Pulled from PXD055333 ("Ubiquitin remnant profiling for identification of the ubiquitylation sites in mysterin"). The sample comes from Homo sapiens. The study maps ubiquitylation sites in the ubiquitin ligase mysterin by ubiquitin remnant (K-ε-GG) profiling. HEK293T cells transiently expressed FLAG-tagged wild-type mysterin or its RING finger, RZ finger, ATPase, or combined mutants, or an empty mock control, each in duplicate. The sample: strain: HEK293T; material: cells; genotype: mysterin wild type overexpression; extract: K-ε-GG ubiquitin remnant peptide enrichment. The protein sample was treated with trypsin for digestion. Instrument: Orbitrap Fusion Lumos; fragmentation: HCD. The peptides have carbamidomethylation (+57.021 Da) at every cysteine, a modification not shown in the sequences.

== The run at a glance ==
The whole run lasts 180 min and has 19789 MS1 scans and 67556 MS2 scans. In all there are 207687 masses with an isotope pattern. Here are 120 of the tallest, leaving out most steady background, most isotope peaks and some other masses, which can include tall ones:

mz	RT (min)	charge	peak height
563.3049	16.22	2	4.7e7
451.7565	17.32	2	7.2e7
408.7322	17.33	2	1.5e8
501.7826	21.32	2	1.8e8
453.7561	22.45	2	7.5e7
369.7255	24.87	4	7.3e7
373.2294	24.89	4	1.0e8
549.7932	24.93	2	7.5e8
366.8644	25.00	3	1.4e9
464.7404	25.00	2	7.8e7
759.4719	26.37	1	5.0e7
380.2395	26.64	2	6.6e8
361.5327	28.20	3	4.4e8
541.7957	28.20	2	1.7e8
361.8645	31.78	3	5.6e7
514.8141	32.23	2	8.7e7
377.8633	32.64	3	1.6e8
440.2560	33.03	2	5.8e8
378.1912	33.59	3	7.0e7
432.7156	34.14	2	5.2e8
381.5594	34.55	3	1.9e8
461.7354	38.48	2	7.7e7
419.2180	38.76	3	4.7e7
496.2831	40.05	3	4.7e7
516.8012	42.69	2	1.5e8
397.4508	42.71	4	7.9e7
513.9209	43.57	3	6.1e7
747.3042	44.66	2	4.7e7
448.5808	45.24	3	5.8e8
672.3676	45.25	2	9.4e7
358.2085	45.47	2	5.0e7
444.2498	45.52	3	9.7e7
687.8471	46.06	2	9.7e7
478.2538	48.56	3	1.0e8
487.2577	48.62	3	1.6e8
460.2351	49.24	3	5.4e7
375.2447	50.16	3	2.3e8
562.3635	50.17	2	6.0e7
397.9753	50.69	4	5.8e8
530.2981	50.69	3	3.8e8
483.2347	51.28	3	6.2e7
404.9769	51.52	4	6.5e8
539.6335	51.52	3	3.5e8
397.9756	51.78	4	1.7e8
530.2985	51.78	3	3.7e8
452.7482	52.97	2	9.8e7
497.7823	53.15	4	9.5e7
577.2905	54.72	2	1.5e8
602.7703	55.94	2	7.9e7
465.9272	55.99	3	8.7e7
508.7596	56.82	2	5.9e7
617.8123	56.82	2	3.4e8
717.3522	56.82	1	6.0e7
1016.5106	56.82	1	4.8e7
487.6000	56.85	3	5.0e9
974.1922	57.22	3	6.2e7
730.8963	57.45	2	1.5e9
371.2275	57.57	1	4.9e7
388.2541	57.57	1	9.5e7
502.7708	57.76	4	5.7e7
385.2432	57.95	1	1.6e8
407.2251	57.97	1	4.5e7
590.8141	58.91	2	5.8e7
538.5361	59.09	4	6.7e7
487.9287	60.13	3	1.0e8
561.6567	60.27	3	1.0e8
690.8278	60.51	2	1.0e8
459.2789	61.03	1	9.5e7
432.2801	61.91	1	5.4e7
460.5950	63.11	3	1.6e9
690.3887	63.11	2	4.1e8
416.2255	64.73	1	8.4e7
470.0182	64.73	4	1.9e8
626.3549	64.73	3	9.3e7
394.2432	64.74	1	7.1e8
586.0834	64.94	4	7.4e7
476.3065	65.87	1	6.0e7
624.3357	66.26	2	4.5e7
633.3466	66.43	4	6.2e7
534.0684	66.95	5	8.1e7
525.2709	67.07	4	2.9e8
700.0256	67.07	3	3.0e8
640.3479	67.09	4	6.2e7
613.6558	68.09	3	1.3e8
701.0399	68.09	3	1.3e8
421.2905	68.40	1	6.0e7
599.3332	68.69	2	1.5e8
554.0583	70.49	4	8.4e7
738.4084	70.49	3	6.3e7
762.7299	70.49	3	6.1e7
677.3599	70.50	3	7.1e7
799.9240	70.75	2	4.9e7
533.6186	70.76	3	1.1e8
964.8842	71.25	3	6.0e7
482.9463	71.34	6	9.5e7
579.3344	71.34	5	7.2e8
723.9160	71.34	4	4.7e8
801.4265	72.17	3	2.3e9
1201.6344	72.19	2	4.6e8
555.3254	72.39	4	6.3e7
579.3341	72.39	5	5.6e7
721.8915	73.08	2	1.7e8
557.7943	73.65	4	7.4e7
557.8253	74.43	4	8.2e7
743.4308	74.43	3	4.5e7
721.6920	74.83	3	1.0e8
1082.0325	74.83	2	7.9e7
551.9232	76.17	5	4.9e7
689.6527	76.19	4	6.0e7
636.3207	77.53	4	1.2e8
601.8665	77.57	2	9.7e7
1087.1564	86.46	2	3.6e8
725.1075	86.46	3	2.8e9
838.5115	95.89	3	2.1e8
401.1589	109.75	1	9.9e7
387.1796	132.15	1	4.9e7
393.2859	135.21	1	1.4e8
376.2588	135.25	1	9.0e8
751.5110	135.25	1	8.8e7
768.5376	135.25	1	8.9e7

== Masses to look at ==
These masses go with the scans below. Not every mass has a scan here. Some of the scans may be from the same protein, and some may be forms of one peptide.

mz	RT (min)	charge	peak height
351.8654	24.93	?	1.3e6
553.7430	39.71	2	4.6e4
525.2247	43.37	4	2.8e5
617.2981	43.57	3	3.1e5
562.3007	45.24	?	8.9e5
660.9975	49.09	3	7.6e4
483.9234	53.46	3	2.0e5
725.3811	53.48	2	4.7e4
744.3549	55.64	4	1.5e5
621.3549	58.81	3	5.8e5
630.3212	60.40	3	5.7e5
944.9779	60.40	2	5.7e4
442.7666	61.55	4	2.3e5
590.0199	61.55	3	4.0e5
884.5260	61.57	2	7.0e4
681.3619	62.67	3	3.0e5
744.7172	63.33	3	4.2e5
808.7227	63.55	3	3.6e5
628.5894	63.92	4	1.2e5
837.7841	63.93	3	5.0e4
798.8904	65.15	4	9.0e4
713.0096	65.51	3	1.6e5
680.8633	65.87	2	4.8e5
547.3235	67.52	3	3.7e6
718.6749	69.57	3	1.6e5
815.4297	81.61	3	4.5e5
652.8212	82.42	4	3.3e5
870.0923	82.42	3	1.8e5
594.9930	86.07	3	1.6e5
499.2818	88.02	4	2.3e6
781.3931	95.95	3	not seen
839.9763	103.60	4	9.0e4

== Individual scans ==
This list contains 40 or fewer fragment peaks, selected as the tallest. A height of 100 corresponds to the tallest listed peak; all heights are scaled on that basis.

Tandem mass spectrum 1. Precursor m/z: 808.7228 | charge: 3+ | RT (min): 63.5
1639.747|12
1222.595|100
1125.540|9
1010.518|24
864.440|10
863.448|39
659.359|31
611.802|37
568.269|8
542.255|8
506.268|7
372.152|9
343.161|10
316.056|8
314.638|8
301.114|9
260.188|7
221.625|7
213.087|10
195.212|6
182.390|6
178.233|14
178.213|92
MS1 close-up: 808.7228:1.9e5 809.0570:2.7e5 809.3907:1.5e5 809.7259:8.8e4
Sequences that fit:
1) IGGDAATTVNNSTPDFGFGGQK[GG]R 90%
Identified fragments:
- 1222.595: y10
- 863.448: y7
- 611.802: y10^2+
- 659.359: y5
- 1010.518: y8
- 343.161: b4
- 213.087: int(PD)
- 1125.540: y9
- 301.114: int(GGDA)
- 568.269: b7-H2O

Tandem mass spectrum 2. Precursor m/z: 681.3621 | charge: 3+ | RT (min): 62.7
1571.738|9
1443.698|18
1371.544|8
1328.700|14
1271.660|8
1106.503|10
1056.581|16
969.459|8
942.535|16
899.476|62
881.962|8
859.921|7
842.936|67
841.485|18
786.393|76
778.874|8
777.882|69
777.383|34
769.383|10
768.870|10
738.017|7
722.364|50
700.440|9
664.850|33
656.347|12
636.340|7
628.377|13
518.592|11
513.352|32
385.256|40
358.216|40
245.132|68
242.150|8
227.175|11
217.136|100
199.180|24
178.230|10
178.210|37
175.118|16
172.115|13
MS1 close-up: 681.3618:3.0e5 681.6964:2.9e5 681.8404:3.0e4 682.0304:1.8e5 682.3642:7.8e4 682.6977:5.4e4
Sequences that fit:
1) MILIQDGSQNTNVDKPLR 99%
Identified fragments:
- 217.136: a2
- 786.393: y14^2+
- 777.882: y14-NH3^2+
- 245.132: b2
- 842.936: y15^2+
- 899.476: y16^2+
- 722.364: y13^2+
- 358.216: b3
- 385.256: y3
- 777.383: y14-H2O^2+
- 664.850: y12^2+
- 513.352: y4
- 199.180: int(IL-CO)
- 841.485: y7
- 175.118: y1
- 942.535: y8
- 1056.581: y9
- 1328.700: y12
- 628.377: y5
- 227.175: int(IL)
- 242.150: int(IQ)
- 1271.660: y11
- 636.340: y11^2+

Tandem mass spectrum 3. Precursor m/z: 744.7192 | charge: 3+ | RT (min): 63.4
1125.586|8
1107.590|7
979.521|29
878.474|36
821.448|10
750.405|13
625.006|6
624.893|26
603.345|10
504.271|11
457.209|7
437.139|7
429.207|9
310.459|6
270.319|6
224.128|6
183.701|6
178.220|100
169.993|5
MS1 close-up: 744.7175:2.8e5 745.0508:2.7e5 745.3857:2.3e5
Sequences that fit:
1) GGENVK[GG]AINQQTGAFVEISR 90%
Identified fragments:
- 878.474: y8
- 979.521: y9
- 750.405: y6
- 504.271: y4
- 821.448: y7
- 603.345: y5
- 429.207: a5
- 1125.586: b10
- 1107.590: y10
- 457.209: b5

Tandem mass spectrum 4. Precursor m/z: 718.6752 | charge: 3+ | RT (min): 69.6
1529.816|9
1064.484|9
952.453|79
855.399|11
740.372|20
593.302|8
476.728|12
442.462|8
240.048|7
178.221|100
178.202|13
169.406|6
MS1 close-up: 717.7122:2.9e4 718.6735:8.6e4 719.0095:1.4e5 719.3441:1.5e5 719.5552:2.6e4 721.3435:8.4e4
Compared with scan 1, this peptide measures about 270.14 Da lighter. Moved by the same mass, divided by the ion's charge: scan 1's y7 to 593.302 (y6 here), y8 to 740.372 (y7 here), y9 to 855.399 (y8 here), y10 to 952.453 (y9 here), y10^2+ to 476.728 (y9^2+ here).
Sequences that fit:
1) IGGDAATTVNNSTPDFGFGGQK 60%
Identified fragments:
- 952.453: y9
- 740.372: y7
- 476.728: y9^2+
- 855.399: y8
- 593.302: y6

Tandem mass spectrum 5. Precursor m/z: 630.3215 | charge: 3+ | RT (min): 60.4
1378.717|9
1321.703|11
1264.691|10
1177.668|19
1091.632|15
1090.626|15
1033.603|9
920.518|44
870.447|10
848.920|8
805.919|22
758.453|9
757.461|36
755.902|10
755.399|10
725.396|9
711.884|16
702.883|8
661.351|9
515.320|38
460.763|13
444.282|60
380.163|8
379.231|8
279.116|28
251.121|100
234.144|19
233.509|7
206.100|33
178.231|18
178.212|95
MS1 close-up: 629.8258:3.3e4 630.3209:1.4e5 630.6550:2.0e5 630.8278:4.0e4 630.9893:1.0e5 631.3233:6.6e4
Sequences that fit:
1) MFTSTGSSGLYK[GG]APLSK 99%
Identified fragments:
- 251.121: a2
- 444.282: y4
- 920.518: y7
- 515.320: y5
- 757.461: y6
- 279.116: b2
- 805.919: y15^2+
- 234.144: y2
- 1177.668: y10
- 711.884: y13^2+
- 1091.632: y9 isotope
- 1090.626: y9
- 460.763: y7^2+
- 1321.703: y12
- 755.902: y14^2+ isotope
- 870.447: y16-H2O^2+
- 755.399: y14^2+
- 1264.691: y11
- 1033.603: y8
- 661.351: y12^2+
- 702.883: y13-H2O^2+
- 380.163: b3
- 379.231: y6^2+

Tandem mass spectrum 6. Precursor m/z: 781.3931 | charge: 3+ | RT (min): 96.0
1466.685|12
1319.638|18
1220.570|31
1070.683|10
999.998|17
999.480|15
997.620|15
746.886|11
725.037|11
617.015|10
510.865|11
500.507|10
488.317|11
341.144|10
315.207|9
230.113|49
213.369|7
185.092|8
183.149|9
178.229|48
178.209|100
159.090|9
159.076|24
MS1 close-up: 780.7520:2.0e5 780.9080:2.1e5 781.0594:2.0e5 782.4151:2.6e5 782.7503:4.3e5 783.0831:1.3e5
Sequences that fit:
1) SAALPIFSSFVSNWDEATK[GG]R isolated at M+2 90%
Identified fragments:
- 230.113: b3
- 1220.570: y9
- 159.076: b2
- 1319.638: y10
- 999.480: y16^2+
- 1466.685: y11
- 159.090: imm(W)

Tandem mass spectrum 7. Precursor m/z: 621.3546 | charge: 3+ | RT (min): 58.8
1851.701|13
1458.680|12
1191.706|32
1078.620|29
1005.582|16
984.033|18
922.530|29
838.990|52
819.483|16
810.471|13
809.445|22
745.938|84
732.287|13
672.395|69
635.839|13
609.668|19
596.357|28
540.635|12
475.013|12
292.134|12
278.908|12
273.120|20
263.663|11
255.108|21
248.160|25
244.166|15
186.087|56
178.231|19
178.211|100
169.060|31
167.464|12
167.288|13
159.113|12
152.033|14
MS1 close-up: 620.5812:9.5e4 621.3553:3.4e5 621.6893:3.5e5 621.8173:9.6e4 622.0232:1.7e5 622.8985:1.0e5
Sequences that fit:
1) GQSVGK[GG]LGVLHPDVITK 99%
Identified fragments:
- 745.938: y13^2+
- 672.395: y6
- 186.087: b2
- 838.990: y15^2+
- 1191.706: y11
- 169.060: b2-NH3
- 1078.620: y10
- 922.530: y8
- 596.357: y11^2+
- 248.160: y2
- 809.445: y7
- 255.108: b3-H2O
- 273.120: b3
- 635.839: b12-NH3^2+

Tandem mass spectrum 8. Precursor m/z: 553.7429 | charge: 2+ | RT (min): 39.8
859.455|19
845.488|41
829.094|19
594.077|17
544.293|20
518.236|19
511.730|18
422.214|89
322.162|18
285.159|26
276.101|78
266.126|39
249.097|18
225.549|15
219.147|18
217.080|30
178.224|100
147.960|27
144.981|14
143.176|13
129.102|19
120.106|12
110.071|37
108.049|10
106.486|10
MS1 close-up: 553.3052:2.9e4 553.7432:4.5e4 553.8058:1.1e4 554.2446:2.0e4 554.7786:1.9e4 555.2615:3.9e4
Sequences that fit:
1) TDASDVK[GG]PC 90%
Identified fragments:
- 276.101: y2
- 217.080: b2
- 518.236: y3

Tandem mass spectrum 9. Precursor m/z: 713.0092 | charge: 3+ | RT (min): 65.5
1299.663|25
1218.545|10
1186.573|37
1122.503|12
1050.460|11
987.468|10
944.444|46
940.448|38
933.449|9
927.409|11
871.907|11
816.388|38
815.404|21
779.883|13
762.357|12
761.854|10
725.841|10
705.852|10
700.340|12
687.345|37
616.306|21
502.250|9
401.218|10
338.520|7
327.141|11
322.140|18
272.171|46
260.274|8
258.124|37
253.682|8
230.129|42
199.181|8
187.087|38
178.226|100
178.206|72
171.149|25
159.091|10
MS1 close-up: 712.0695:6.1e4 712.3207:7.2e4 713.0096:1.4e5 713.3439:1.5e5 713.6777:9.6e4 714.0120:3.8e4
Sequences that fit:
1) AWSYAMQLK[GG]QEANTEPR 99%
Identified fragments:
- 272.171: y2
- 944.444: y8
- 230.129: a2
- 940.448: y15^2+
- 816.388: y7
- 258.124: b2
- 687.345: y6
- 1186.573: y9
- 1299.663: y10
- 815.404: y13^2+
- 616.306: y5
- 322.140: int(SYA)
- 779.883: y12^2+
- 927.409: y8-NH3
- 327.141: b3-H2O
- 705.852: y11-NH3^2+
- 725.841: b11^2+
- 159.091: imm(W)
- 401.218: y3

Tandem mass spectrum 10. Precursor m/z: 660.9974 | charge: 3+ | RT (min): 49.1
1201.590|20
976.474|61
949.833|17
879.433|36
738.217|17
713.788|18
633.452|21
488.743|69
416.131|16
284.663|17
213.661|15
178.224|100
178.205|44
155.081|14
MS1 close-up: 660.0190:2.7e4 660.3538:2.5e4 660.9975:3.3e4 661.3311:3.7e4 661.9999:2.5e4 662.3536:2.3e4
Sequences that fit:
1) IGQQPQQPGAPPQQDYTK 60%
Identified fragments:
- 488.743: y8^2+
- 976.474: y8
- 879.433: y7
- 1201.590: y11

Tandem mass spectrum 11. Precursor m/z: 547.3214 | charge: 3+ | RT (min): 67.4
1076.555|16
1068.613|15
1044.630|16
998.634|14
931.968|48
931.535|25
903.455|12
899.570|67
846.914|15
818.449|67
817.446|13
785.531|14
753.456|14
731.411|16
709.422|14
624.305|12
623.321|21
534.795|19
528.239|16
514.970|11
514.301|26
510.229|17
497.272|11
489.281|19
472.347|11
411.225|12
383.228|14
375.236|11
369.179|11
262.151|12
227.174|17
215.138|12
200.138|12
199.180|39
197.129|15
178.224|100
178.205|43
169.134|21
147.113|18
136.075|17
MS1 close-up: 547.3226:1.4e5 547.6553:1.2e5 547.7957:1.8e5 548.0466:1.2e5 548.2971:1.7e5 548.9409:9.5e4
Sequences that fit:
1) VPVSVNLLSK[GG]NLSR 99%
Identified fragments:
- 818.449: y6
- 514.301: y8-NH3^2+
- 931.535: y7
- 169.134: a2
- 489.281: y4
- 1044.630: y8
- 731.411: y5
- 197.129: b2
- 709.422: b7
- 383.228: b4
- 262.151: y2
- 375.236: y3
- 497.272: int(PVSVN)

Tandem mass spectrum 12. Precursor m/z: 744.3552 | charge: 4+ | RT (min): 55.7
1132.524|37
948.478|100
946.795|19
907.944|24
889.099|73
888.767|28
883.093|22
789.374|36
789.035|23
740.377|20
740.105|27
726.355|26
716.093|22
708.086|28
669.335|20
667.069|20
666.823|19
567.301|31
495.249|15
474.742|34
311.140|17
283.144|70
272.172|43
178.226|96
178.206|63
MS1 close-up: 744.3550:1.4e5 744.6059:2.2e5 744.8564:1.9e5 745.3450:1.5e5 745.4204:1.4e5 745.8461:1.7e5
Sequences that fit:
1) FYGK[GG]NSSYVHGGLDSN[Deamidated]GKPADAVYGQK 60%
Identified fragments:
- 948.478: y9
- 889.099: y25^3+ isotope
- 283.144: a2
- 789.374: y23^3+ isotope
- 474.742: y9^2+
- 567.301: y11^2+
- 888.767: y25^3+
- 740.105: parent-NH3^4+
- 907.944: y18^2+
- 789.035: y23^3+
- 667.069: y25^4+ isotope
- 666.823: y25^4+
- 311.140: b2
- 495.249: y4

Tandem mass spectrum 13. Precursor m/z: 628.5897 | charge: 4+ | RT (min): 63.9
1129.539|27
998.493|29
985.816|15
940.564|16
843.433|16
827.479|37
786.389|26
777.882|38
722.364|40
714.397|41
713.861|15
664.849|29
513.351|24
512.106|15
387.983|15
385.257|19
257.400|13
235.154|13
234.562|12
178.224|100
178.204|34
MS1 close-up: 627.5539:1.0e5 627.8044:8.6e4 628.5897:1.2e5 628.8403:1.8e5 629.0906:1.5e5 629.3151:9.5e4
Relative to scan 2, the neutral mass is about 469.27 Da heavier. Shared peaks include that scan's y3, y4, y12^2+, y13^2+ and y14^2+. Moved by the same mass: that scan's b2 to 714.397 (b6 here), b3 to 827.479 (b7 here).
Sequences that fit:
1) AGVK[GG]MILIQDGSQNTNVDKPLR 90%
Identified fragments:
- 714.397: b6
- 722.364: y13^2+
- 777.882: y14-NH3^2+
- 827.479: b7
- 664.849: y12^2+
- 786.389: y14^2+
- 513.351: y4
- 385.257: y3
- 940.564: b8

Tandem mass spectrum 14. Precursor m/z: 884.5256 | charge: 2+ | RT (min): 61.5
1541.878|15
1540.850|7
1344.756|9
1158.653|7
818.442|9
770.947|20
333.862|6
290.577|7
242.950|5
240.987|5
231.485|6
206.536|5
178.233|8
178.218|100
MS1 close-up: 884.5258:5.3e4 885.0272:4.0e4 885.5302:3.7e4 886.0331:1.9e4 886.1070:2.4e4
Sequences that fit:
1) KVPVSVNLLSK[GG]NLSR 90%
Identified fragments:
- 770.947: y13^2+
- 818.442: y6
- 1344.756: y11
- 1158.653: y9

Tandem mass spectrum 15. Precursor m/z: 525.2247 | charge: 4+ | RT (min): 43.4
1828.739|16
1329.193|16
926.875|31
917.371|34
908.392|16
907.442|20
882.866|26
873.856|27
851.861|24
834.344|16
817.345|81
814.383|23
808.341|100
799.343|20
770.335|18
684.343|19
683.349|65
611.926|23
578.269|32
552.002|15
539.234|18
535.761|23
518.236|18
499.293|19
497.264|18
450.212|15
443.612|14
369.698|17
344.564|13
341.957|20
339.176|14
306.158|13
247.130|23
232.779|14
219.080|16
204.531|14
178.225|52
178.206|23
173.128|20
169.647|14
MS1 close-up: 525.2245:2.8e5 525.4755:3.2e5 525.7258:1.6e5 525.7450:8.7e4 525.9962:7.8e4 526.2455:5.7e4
Sequences that fit:
1) EGDTKDKK[GG]DEEEDMSLD 20%
2) EGDTKDK[GG]KDEEEDMSLD 20%
3) EGDTK[GG]DKKDEEEDMSLD 20%
Identified fragments under the best match:
- 808.341: b13-H2O^2+
- 817.345: b13^2+
- 917.371: b15-H2O^2+
- 873.856: b14-H2O^2+
- 882.866: b14^2+
- 247.130: y2

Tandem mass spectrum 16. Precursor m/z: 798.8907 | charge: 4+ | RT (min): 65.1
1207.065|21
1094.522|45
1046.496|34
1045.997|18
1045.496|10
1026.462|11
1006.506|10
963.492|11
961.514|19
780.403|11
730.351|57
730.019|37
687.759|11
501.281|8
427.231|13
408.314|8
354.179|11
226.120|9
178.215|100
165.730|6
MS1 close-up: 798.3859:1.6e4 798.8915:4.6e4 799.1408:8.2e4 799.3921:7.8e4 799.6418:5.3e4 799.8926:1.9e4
Sequences that fit:
1) IGQQPQQPGAPPQQDYTK[GG]AWEEYYKK 40%
2) IGQQPQQPGAPPQQDYTKAWEEYYK[GG]K 15%
Identified fragments under the best match:
- 730.351: y16^3+ isotope
- 1094.522: y16^2+
- 730.019: y16^3+
- 1046.496: y15^2+ isotope
- 1207.065: y19^2+
- 1045.997: y15^2+
- 427.231: b4
- 780.403: b7
- 354.179: int(QQP)
- 1045.496: y7
- 226.120: int(QP)

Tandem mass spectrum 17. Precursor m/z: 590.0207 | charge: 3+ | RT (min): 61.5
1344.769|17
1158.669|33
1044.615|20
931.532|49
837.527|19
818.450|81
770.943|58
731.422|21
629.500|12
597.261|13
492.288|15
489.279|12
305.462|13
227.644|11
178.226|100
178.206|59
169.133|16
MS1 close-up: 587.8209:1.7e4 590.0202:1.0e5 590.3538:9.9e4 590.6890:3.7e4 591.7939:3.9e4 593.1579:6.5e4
The same neutral mass as scan 14, at another charge and at about the same time. Shared peaks include that scan's y6, y9, y11 and y13^2+.
Sequences that fit:
1) KVPVSVNLLSK[GG]NLSR 99%
Identified fragments:
- 818.450: y6
- 770.943: y13^2+
- 931.532: y7
- 1158.669: y9
- 731.422: y5
- 1044.615: y8
- 837.527: b8
- 1344.769: y11
- 489.279: y4

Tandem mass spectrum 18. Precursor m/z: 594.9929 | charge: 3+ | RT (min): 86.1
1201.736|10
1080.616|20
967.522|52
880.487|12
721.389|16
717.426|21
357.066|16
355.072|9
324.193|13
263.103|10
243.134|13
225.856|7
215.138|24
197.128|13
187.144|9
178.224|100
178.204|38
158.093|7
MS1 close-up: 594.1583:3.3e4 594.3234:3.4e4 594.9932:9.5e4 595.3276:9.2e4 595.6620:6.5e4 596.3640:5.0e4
Sequences that fit:
1) ELVVDFLSYK[GG]LSQK 70%
2) ELVVDFLSYKLSQK[GG] 15%
Identified fragments under the best match:
- 967.522: y7
- 215.138: a2
- 717.426: y5
- 721.389: y11^2+
- 243.134: b2
- 324.193: b3-H2O
- 880.487: y6
- 263.103: int(DF)

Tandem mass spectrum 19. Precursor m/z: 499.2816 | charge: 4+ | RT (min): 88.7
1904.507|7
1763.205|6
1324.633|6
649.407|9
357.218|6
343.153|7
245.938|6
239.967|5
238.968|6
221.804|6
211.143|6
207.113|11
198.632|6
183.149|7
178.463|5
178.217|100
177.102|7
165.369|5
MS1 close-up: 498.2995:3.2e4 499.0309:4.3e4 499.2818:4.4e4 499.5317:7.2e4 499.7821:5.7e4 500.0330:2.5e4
Sequences that fit:
1) LPIPRYQPPRNSK[GG]ASR 60%
Identified fragments:
- 183.149: a2
- 211.143: b2

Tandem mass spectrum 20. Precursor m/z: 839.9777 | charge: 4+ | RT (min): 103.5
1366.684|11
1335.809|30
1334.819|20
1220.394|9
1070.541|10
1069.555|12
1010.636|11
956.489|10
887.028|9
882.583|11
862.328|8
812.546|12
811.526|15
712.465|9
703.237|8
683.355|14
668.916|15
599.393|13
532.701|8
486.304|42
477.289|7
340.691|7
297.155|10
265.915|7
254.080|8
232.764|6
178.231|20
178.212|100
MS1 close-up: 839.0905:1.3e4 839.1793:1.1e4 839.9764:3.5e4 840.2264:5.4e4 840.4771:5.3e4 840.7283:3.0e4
Sequences that fit: unidentified

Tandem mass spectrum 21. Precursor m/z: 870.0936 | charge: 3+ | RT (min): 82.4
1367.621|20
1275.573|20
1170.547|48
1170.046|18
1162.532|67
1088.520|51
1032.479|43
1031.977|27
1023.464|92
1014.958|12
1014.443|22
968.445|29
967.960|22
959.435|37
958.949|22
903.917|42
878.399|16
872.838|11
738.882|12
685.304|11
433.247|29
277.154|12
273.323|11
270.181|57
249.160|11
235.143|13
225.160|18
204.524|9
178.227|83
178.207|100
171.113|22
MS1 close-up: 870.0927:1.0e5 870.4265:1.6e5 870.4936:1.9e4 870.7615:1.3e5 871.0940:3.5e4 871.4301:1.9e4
Sequences that fit:
1) GLVYIQQTDDSLIHFCWK[GG]DR 90%
Identified fragments:
- 1023.464: y15-NH3^2+
- 1162.532: y7
- 270.181: b3
- 1088.520: y16^2+
- 1170.547: y17^2+ isotope
- 1032.479: y15^2+ isotope
- 903.917: y13^2+
- 959.435: y14-NH3^2+
- 433.247: b4
- 1031.977: y15^2+
- 967.960: y14^2+
- 958.949: y14-H2O^2+
- 171.113: b2
- 1170.046: y17^2+
- 878.399: y5
- 277.154: int(YI)
- 249.160: int(YI-CO)

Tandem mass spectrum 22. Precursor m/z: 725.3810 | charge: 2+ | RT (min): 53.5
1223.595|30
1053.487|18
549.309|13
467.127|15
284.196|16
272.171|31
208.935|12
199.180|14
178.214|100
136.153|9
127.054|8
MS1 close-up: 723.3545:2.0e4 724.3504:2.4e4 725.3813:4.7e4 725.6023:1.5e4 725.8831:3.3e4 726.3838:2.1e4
Sequences that fit:
1) LLGITK[GG]ECVM[Oxidation]R 90%
Identified fragments:
- 1223.595: y9
- 1053.487: y7
- 284.196: b3
- 199.180: a2

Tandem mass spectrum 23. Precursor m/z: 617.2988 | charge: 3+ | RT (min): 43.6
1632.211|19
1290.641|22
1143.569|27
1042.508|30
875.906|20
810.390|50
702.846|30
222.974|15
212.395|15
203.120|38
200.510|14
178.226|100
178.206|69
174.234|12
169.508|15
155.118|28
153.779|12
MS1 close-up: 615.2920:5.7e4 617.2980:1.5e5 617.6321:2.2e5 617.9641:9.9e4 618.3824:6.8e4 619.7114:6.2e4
Sequences that fit:
1) VMSQNFTNCHTK[GG]IR 90%
Identified fragments:
- 810.390: y12^2+
- 203.120: a2
- 702.846: y10^2+
- 1042.508: y7
- 1143.569: y8
- 1290.641: y9
- 875.906: y13^2+

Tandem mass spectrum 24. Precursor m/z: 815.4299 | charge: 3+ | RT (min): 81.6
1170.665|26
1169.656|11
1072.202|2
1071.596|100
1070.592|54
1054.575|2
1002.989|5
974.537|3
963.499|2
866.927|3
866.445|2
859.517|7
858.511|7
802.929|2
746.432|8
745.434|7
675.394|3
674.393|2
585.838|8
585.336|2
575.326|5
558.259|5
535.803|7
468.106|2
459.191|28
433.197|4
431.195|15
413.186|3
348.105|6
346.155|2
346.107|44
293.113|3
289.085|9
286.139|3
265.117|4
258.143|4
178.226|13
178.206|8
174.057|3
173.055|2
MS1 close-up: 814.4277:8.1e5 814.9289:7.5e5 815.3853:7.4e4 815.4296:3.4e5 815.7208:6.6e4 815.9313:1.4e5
Sequences that fit: unknown

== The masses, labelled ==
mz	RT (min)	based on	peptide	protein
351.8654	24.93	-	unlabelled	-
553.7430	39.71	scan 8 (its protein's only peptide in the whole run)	TDASDVK[GG]PC	APOH (rests on one peptide)
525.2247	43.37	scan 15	EGDTKDKK[GG]DEEEDMSLD (only a guess)	ADRM1, if the peptide is right
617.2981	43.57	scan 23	VMSQNFTNCHTK[GG]IR	G3BP1
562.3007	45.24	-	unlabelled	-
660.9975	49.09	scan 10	IGQQPQQPGAPPQQDYTK (uncertain)	KHSRP, if the peptide is right
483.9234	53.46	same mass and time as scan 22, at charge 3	LLGITK[GG]ECVM[Oxidation]R	TLN1
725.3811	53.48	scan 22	LLGITK[GG]ECVM[Oxidation]R	TLN1
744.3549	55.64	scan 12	FYGK[GG]NSSYVHGGLDSN[Deamidated]GKPADAVYGQK (uncertain)	G3BP1, if the peptide is right
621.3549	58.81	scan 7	GQSVGK[GG]LGVLHPDVITK	FARSB
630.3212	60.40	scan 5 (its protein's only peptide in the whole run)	MFTSTGSSGLYK[GG]APLSK	UBAC2 (rests on one peptide)
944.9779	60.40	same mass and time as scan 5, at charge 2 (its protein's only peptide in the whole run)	MFTSTGSSGLYK[GG]APLSK	UBAC2 (rests on one peptide)
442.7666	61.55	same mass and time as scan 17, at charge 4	KVPVSVNLLSK[GG]NLSR	RSL1D1
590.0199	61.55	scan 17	KVPVSVNLLSK[GG]NLSR	RSL1D1
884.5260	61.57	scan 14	KVPVSVNLLSK[GG]NLSR	RSL1D1
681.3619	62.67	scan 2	MILIQDGSQNTNVDKPLR	KHSRP
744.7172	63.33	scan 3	GGENVK[GG]AINQQTGAFVEISR	KHSRP
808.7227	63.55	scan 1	IGGDAATTVNNSTPDFGFGGQK[GG]R	KHSRP
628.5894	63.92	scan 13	AGVK[GG]MILIQDGSQNTNVDKPLR	KHSRP
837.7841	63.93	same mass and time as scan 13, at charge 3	AGVK[GG]MILIQDGSQNTNVDKPLR	KHSRP
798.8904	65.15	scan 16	IGQQPQQPGAPPQQDYTK[GG]AWEEYYKK (only a guess)	KHSRP, if the peptide is right
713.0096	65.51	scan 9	AWSYAMQLK[GG]QEANTEPR	SRP68
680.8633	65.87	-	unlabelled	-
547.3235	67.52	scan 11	VPVSVNLLSK[GG]NLSR	RSL1D1
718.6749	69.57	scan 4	IGGDAATTVNNSTPDFGFGGQK (uncertain)	KHSRP, if the peptide is right
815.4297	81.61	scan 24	unlabelled	-
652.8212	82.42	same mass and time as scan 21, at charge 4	GLVYIQQTDDSLIHFCWK[GG]DR	ADRM1
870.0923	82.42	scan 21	GLVYIQQTDDSLIHFCWK[GG]DR	ADRM1
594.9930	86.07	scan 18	ELVVDFLSYK[GG]LSQK (site uncertain)	BCL2L1
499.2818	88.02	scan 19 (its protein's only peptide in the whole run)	LPIPRYQPPRNSK[GG]ASR (uncertain)	ZNF438, if the peptide is right (rests on one peptide)
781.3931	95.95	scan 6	SAALPIFSSFVSNWDEATK[GG]R isolated at M+2	RSL1D1
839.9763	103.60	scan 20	unlabelled	-

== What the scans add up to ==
- Scans 1, 2, 3 and 13: 4 peptides of Far upstream element-binding protein 2 (KHSRP, Q92945). These scans cover residues 88-110, 263-284 and 443-462 of its 711 residues. Scans 4, 10 and 16 may belong here too.
- Scans 6, 11, 14 and 17: 3 peptides of Ribosomal L1 domain-containing protein 1 (RSL1D1, O76021). These scans cover residues 178-192 and 258-277 of its 490 residues.